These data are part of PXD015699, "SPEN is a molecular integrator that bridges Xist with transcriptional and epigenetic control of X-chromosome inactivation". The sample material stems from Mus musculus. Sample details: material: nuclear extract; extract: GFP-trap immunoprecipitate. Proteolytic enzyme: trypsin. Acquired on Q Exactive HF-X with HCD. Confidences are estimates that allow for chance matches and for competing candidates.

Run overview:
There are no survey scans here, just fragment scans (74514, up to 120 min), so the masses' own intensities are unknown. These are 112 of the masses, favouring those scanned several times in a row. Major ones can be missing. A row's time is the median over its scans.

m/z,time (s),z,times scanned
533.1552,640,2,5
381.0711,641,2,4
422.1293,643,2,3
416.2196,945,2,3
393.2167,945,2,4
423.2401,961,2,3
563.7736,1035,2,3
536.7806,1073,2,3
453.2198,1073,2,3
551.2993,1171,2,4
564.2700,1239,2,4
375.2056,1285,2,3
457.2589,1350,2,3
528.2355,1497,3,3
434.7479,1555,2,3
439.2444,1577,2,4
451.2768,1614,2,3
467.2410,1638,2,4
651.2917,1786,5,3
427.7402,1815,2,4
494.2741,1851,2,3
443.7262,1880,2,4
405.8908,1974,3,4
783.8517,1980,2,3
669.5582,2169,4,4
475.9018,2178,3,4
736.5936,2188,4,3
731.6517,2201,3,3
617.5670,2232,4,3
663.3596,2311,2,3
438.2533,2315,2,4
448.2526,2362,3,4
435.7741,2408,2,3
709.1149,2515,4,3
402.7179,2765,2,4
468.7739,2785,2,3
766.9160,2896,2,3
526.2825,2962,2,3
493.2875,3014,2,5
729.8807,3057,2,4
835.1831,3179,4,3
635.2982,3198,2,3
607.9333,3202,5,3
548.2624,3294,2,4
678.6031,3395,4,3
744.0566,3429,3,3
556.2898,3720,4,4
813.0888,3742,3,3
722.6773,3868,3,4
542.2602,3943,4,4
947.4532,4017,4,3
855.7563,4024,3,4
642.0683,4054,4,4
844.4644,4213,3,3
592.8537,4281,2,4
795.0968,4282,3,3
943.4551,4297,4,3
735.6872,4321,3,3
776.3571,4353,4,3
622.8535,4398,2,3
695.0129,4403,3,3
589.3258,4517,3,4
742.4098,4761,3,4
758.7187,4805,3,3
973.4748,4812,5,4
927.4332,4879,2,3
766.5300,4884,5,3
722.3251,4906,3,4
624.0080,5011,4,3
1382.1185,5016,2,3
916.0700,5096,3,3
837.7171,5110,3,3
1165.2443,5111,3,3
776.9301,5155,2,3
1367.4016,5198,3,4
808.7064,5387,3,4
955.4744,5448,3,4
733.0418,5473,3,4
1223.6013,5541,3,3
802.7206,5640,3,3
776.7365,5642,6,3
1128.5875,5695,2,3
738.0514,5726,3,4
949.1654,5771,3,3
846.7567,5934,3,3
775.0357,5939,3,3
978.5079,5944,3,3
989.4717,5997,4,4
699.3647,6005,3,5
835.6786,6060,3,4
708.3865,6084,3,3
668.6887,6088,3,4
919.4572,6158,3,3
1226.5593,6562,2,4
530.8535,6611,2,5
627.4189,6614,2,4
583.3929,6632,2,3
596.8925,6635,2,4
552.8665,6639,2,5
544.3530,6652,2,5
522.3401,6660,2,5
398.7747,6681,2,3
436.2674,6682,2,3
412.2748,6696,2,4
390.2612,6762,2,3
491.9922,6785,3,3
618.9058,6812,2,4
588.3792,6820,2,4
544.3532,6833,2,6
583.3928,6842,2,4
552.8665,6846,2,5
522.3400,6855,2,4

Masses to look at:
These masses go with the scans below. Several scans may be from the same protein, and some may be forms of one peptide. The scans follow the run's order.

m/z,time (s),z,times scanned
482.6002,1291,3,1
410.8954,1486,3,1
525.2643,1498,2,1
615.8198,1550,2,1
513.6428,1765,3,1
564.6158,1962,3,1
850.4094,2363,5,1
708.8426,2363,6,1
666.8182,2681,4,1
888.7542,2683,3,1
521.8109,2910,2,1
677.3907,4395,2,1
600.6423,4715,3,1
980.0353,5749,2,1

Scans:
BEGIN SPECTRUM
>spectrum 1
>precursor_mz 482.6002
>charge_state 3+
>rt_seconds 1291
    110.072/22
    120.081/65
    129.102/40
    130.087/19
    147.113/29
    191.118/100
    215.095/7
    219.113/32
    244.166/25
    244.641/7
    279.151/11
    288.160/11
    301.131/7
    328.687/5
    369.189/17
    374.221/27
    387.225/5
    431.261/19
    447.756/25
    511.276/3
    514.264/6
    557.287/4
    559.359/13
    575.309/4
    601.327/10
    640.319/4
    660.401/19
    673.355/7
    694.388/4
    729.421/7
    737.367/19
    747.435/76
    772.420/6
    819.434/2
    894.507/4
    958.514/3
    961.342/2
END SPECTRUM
Interpretation: RPPHSVVTQAEPK
Match confidence: 99%
Protein: Cytoskeleton-associated protein 2 (Ckap2, Q3V1H1)
Identified fragments: 129.102 -> y1-H2O; 147.113 -> y1; 244.166 -> y2; 110.072 -> Imm-H; 130.087 -> y1-NH3; 279.151 -> b5-H2O++; 288.160 -> b5++; 673.355 -> y6; 244.641 -> b4++; 772.420 -> y7; 387.225 -> b7++; 328.687 -> b6-H2O++; 575.309 -> b5; 557.287 -> b5-H2O; 958.514 -> y9
Likely also present: AFSTKGNLK (2+), giving 219.113 -> b2; 431.261 -> y4; 559.359 -> y5; 660.401 -> y6; 747.435 -> y7; 819.434 -> b8; 894.507 -> y8

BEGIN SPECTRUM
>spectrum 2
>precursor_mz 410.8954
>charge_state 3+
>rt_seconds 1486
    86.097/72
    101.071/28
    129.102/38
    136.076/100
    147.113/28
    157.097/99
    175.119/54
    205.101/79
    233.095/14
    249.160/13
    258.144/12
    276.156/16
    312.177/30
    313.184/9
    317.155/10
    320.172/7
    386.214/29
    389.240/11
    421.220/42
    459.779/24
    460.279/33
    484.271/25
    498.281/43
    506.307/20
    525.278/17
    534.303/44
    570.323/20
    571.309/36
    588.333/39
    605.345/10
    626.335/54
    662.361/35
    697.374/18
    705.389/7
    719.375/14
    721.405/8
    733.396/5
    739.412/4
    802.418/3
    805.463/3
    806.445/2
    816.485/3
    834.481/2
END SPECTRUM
Interpretation: RYTIAGASVHR
Match confidence: 99%
Protein: Cytoskeleton-associated protein 2 (Ckap2, Q3V1H1)
Identified fragments: 136.076 -> Imm-Y; 86.097 -> Imm-L/I; 626.335 -> y6; 175.119 -> y1; 534.303 -> b4; 498.281 -> y4; 421.220 -> b3; 662.361 -> b6; 312.177 -> y2; 506.307 -> a4; 697.374 -> y7; 276.156 -> y5-H2O++; 258.144 -> internal ASV; 605.345 -> b5; 313.184 -> internal IAGA; 320.172 -> b2; 733.396 -> b7; 802.418 -> b8-H2O
Likely also present: TMQALEK (2+), giving 147.113 -> y1; 233.095 -> b2; 389.240 -> y3; 460.279 -> y4; 588.333 -> y5; 719.375 -> y6

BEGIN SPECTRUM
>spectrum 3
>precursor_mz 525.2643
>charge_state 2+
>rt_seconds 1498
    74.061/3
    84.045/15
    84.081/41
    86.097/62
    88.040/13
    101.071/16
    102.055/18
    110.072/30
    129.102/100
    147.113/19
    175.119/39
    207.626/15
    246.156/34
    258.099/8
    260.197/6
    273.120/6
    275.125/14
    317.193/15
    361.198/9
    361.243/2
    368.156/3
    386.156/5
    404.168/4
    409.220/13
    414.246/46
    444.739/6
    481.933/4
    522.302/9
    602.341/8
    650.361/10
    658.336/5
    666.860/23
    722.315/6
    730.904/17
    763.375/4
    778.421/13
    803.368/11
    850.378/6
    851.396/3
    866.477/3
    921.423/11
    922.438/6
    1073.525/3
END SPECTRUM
Interpretation: KAQMTEWR
Match confidence: 90%
Protein: Cytoskeleton-associated protein 2 (Ckap2, Q3V1H1)
Identified fragments: 84.081 -> Imm-K-NH3; 175.119 -> y1; 102.055 -> Imm-E; 101.071 -> Imm-Q; 84.045 -> Imm-E-H2O; 921.423 -> y7; 361.198 -> y2; 850.378 -> y6; 722.315 -> y5; 74.061 -> Imm-T

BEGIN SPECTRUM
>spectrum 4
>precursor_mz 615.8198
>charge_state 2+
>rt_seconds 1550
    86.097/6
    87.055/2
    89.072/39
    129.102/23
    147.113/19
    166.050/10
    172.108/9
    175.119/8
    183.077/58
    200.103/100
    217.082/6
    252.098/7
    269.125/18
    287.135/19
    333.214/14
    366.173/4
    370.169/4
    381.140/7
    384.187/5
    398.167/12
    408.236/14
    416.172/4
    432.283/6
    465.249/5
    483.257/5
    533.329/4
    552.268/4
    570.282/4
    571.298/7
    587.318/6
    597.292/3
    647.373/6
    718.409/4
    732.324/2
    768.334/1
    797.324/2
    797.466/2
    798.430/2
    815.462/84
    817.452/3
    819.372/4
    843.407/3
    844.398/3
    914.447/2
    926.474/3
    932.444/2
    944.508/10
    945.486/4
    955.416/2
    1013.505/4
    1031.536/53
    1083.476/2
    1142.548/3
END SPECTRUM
Interpretation: AQSEPANTVSVK
Match confidence: 99%
Protein: Cytoskeleton-associated protein 2 (Ckap2, Q3V1H1)
Identified fragments: 200.103 -> b2; 815.462 -> y8; 183.077 -> b2-NH3; 1031.536 -> y10; 129.102 -> y1-H2O; 287.135 -> b3; 147.113 -> y1; 269.125 -> b3-H2O; 333.214 -> y3; 408.236 -> y8++; 398.167 -> b4-H2O; 944.508 -> y9; 172.108 -> a2; 571.298 -> y11-H2O++; 647.373 -> y6; 217.082 -> internal SE; 432.283 -> y4; 483.257 -> internal PANTV; 384.187 -> internal PANT; 718.409 -> y7; 533.329 -> y5; 87.055 -> Imm-N; 798.430 -> y8-NH3

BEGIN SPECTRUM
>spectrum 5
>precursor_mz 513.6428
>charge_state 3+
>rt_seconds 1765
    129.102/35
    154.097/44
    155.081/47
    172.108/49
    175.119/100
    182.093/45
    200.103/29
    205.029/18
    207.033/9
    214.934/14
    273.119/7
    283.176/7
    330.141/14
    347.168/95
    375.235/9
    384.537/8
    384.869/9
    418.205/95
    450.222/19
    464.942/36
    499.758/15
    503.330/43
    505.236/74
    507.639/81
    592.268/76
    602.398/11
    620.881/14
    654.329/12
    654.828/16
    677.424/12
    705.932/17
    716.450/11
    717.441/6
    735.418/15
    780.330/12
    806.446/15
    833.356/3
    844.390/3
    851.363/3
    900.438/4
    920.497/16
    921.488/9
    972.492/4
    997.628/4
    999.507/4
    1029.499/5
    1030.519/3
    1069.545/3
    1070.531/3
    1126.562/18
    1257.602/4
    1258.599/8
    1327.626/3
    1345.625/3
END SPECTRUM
Interpretation: QGLSRPLANVTVRK
Match confidence: 99%
Protein: Cytoskeleton-associated protein 2 (Ckap2, Q3V1H1)
Identified fragments: 507.639 -> p-H2O+++; 503.330 -> y4; 129.102 -> y1-H2O; 705.932 -> y13++; 920.497 -> b9-NH3; 806.446 -> b8-NH3; 735.418 -> b7-NH3; 620.881 -> y11++; 677.424 -> y12++; 602.398 -> y5; 716.450 -> y6; 997.628 -> y9

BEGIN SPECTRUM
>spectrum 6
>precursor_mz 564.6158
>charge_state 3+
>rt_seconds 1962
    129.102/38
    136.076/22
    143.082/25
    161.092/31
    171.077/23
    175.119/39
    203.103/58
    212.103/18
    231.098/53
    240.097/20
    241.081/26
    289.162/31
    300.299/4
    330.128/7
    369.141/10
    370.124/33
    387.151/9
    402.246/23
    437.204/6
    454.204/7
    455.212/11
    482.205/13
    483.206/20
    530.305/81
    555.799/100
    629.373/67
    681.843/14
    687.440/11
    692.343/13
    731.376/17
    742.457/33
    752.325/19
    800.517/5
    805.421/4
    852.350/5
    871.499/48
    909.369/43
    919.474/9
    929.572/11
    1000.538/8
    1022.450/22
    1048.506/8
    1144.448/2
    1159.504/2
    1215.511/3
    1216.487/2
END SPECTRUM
Interpretation: TEVADKENIESTVEK
Match confidence: 90%
Protein: Cytoskeleton-associated protein 2 (Ckap2, Q3V1H1)
Identified fragments: 203.103 -> a2; 231.098 -> b2; 129.102 -> y1-H2O; 731.376 -> y13++; 681.843 -> y12++; 692.343 -> y6; 919.474 -> y8; 1048.506 -> y9; 805.421 -> y7
Likely also present: QEELVQQVR (2+), giving 175.119 -> y1; 387.151 -> b3; 402.246 -> y3; 530.305 -> y4; 629.373 -> y5; 742.457 -> y6; 871.499 -> y7; 1000.538 -> y8

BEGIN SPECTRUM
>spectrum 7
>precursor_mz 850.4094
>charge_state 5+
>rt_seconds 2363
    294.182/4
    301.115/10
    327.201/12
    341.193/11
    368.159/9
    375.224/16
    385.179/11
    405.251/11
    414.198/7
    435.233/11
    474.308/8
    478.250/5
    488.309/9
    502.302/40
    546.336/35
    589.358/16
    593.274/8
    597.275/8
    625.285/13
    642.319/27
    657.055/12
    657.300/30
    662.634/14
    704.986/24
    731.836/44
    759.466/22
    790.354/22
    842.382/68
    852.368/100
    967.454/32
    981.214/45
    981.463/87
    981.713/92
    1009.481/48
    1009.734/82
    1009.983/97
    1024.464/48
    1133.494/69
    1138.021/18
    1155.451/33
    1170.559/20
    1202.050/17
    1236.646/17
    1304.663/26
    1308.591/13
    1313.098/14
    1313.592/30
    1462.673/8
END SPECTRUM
Interpretation: VNLGENIEEAHATKEPIQEVNADANVGSGKPGEENEHHGK
Match confidence: 60%
Lower-ranked matches: anything else, 40%
Protein: Cytoskeleton-associated protein 2 (Ckap2, Q3V1H1), if the peptide is right
Identified fragments: 981.463 -> b9-NH3; 1133.494 -> y10; 731.836 -> y14++; 1138.021 -> y22++; 1202.050 -> y23++; 327.201 -> b3; 341.193 -> y3; 1462.673 -> y14; 478.250 -> y4

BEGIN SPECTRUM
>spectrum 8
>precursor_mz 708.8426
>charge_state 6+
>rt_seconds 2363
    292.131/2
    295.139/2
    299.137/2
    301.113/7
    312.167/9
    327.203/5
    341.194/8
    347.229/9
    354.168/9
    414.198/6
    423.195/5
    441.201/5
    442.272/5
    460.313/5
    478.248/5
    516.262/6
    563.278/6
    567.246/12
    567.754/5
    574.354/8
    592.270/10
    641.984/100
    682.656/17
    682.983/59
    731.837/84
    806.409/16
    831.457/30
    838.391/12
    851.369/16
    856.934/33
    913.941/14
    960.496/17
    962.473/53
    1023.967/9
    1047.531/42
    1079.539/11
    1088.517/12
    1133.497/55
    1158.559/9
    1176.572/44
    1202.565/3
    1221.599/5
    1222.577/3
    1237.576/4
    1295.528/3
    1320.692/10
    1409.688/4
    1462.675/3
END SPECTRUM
Interpretation: VNLGENIEEAHATKEPIQEVNADANVGSGKPGEENEHHGK
Match confidence: 60%
Lower-ranked matches: anything else, 40%
Protein: Cytoskeleton-associated protein 2 (Ckap2, Q3V1H1), if the peptide is right
Identified fragments: 731.837 -> y14++; 682.983 -> y20+++; 1133.497 -> y10; 1176.572 -> b34+++; 838.391 -> y16++; 567.246 -> y10++; 1158.559 -> b21++; 1023.967 -> y20++; 341.194 -> y3; 301.113 -> internal GEN; 414.198 -> internal NLGE; 478.248 -> y4; 327.203 -> b3; 1462.675 -> y14

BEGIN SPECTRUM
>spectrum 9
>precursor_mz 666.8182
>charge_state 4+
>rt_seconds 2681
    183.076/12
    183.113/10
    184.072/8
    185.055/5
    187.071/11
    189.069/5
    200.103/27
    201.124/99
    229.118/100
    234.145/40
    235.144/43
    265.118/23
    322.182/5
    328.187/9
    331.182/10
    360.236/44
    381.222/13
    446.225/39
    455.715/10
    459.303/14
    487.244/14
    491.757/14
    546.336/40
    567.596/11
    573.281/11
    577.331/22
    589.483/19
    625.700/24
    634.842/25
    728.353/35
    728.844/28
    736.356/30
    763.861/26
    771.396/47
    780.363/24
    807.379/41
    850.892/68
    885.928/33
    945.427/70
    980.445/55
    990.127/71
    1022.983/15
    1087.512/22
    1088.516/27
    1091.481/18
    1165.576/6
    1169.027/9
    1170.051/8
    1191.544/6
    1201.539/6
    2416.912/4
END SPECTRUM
Interpretation: VEVYEDDQDNKIKDPDLTTPDSK
Match confidence: 90%
Protein: Cytoskeleton-associated protein 2 (Ckap2, Q3V1H1)
Identified fragments: 229.118 -> b2; 201.124 -> a2; 234.145 -> y2; 446.225 -> y4; 1088.516 -> y10; 780.363 -> b13-NH3++; 1087.512 -> y19++; 1022.983 -> y18++; 487.244 -> y9++; 328.187 -> b3; 1169.027 -> y20++

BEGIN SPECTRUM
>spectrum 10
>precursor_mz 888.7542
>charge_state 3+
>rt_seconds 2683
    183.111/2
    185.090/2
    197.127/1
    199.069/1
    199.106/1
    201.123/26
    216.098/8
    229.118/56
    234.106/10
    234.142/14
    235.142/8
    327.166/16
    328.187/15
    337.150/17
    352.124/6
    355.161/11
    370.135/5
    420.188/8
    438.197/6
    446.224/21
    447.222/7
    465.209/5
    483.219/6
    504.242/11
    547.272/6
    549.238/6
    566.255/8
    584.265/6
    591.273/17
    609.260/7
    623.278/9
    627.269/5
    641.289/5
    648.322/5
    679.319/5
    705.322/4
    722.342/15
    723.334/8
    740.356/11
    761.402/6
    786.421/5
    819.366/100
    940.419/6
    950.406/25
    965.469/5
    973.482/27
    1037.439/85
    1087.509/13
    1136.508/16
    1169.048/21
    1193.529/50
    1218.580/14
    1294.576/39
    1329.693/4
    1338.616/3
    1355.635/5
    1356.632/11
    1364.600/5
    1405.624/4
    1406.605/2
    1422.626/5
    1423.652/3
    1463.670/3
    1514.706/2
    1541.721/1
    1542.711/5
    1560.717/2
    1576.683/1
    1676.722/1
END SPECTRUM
The same neutral mass as scan 9, in a different charge state and at about the same time. The peaks in common include scan 9's b2, b3, y2, y4, y19++ and y20++.
Interpretation: VEVYEDDQDNKIKDPDLTTPDSK
Match confidence: 99%
Protein: Cytoskeleton-associated protein 2 (Ckap2, Q3V1H1)
Identified fragments: 229.118 -> b2; 973.482 -> y9; 201.123 -> a2; 446.224 -> y4; 1169.048 -> y20++; 328.187 -> b3; 1218.580 -> y21++; 234.142 -> y2; 1087.509 -> y19++; 761.402 -> y7; 547.272 -> y5; 965.469 -> y17++; 786.421 -> y14++; 648.322 -> y6; 1329.693 -> y12

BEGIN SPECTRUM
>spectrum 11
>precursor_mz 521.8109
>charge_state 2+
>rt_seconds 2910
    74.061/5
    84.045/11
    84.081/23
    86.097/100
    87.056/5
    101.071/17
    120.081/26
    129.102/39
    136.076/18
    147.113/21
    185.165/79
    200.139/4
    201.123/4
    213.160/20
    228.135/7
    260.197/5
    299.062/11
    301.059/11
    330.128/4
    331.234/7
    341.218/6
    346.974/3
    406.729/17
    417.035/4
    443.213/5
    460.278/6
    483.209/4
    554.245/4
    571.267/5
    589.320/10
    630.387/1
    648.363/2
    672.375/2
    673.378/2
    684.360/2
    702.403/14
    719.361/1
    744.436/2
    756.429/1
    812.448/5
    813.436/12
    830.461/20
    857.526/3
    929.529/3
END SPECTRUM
Interpretation: LVQIEEAIK
Match confidence: 99%
Protein: Enkurin domain-containing protein 1 (Enkd1, Q7TSV9)
Identified fragments: 86.097 -> Imm-L/I; 185.165 -> a2; 129.102 -> y1-H2O; 84.081 -> Imm-K-NH3; 147.113 -> y1; 830.461 -> y7; 213.160 -> b2; 406.729 -> y7-H2O++; 101.071 -> Imm-Q; 702.403 -> y6; 813.436 -> y7-NH3; 84.045 -> Imm-E-H2O; 589.320 -> y5; 228.135 -> internal VQ; 331.234 -> y3; 341.218 -> b3; 460.278 -> y4; 260.197 -> y2; 812.448 -> y7-H2O; 443.213 -> internal IEEA; 330.128 -> internal EEA; 200.139 -> internal VQ-CO; 929.529 -> y8

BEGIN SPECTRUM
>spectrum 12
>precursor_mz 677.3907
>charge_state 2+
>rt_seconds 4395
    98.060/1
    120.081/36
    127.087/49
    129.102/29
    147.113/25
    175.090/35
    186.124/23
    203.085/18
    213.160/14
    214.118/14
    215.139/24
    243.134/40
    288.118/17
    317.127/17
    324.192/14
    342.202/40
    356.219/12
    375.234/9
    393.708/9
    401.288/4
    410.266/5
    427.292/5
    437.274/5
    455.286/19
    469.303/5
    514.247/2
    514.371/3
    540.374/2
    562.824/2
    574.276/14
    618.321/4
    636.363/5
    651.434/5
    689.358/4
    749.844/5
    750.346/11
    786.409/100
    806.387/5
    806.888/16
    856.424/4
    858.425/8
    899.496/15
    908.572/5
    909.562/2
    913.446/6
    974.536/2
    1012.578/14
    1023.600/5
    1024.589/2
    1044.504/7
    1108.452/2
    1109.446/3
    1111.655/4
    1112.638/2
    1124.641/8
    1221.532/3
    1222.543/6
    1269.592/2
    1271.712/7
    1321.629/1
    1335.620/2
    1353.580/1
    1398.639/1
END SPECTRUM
Interpretation: ELVLLPAGADSLR
Match confidence: 99%
Protein: Enkurin domain-containing protein 1 (Enkd1, Q7TSV9)
Identified fragments: 786.409 -> y8; 243.134 -> b2; 342.202 -> b3; 215.139 -> a2; 455.286 -> b4; 899.496 -> y9; 324.192 -> b3-H2O; 1012.578 -> y10; 375.234 -> y3; 393.708 -> y8++; 437.274 -> b4-H2O; 427.292 -> a4; 618.321 -> y6; 689.358 -> y7; 1111.655 -> y11

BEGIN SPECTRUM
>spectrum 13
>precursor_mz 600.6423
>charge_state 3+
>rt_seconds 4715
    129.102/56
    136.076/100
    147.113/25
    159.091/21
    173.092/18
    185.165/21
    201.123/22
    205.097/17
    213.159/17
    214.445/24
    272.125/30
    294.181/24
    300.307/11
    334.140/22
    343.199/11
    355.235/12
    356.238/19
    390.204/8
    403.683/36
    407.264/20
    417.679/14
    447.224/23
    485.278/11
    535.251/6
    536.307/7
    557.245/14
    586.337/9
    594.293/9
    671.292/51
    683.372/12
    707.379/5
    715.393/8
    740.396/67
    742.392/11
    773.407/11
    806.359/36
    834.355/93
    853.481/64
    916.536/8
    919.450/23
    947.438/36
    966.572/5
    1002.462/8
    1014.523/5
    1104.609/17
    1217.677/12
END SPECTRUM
Interpretation: MGRPDNYIIGFELFK
Match confidence: 99%
Protein: Calpain-6 (Capn6, O35646)
Identified fragments: 136.076 -> Imm-Y; 834.355 -> b7; 740.396 -> y6; 853.481 -> y7; 129.102 -> y1-H2O; 671.292 -> b6; 806.359 -> a7; 947.438 -> b8; 147.113 -> y1; 294.181 -> y2; 919.450 -> a8; 447.224 -> internal IGFE; 334.140 -> internal GFE; 407.264 -> y3; 205.097 -> internal GF; 417.679 -> b7++; 557.245 -> b5; 683.372 -> y5; 390.204 -> internal FEL; 536.307 -> y4; 966.572 -> y8

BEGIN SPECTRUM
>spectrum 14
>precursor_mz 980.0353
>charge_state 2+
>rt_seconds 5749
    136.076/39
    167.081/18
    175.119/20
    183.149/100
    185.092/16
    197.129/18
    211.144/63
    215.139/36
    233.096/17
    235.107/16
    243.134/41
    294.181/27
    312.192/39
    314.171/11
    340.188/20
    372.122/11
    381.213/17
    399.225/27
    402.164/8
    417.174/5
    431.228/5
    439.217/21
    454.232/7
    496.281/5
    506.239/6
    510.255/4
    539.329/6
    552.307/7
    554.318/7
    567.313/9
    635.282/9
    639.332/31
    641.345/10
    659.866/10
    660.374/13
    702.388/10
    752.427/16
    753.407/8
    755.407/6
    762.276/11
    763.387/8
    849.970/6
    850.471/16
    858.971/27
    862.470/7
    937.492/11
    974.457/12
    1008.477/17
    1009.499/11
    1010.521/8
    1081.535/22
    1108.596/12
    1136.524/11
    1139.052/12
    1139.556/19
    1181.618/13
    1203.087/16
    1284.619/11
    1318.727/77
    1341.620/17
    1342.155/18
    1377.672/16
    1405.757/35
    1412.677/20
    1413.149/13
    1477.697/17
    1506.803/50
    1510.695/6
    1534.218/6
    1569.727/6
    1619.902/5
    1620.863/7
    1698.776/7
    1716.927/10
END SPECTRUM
Interpretation: IEPITSPIENIISIYEK
Match confidence: 99%
Protein: Cytoskeleton-associated protein 2 (Ckap2, Q3V1H1)
Identified fragments: 1318.727 -> y11; 1506.803 -> y13; 243.134 -> b2; 312.192 -> a3; 136.076 -> Imm-Y; 215.139 -> a2; 1405.757 -> y12; 639.332 -> y5; 858.971 -> y15++; 399.225 -> internal PITS; 439.217 -> y3; 340.188 -> b3; 752.427 -> y6; 850.471 -> y15-NH3++; 1108.596 -> y9; 1716.927 -> y15; 659.866 -> y11++; 641.345 -> b6; 567.313 -> internal PIENI; 454.232 -> internal PIEN; 554.318 -> b5; 552.307 -> y4; 849.970 -> y15-H2O++; 1619.902 -> y14

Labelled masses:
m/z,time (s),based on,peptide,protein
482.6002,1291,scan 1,RPPHSVVTQAEPK,Ckap2
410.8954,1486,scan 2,RYTIAGASVHR,Ckap2
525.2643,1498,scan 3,KAQMTEWR,Ckap2
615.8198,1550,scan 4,AQSEPANTVSVK,Ckap2
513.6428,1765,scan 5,QGLSRPLANVTVRK,Ckap2
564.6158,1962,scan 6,TEVADKENIESTVEK,Ckap2
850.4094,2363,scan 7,VNLGENIEEAHATKEPIQEVNADANVGSGKPGEENEHHGK (uncertain),"Ckap2, if the peptide is right"
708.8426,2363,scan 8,VNLGENIEEAHATKEPIQEVNADANVGSGKPGEENEHHGK (uncertain),"Ckap2, if the peptide is right"
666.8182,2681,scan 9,VEVYEDDQDNKIKDPDLTTPDSK,Ckap2
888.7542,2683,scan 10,VEVYEDDQDNKIKDPDLTTPDSK,Ckap2
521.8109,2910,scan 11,LVQIEEAIK,Enkd1
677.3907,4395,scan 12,ELVLLPAGADSLR,Enkd1
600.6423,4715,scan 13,MGRPDNYIIGFELFK,Capn6
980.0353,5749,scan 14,IEPITSPIENIISIYEK,Ckap2

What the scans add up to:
- Scans 1, 2, 3, 4, 5, 6, 9, 10 and 14: 8 peptides of Cytoskeleton-associated protein 2 (Ckap2, Q3V1H1). These scans cover residues 86-100, 214-225, 267-280, 335-345, 357-364, 373-385, 459-475 and 543-565 of its 664 residues. Scans 7 and 8 may belong here too.
- Scans 11 and 12: 2 peptides of Enkurin domain-containing protein 1 (Enkd1, Q7TSV9). These scans cover residues 301-313 and 325-333 of its 346 residues.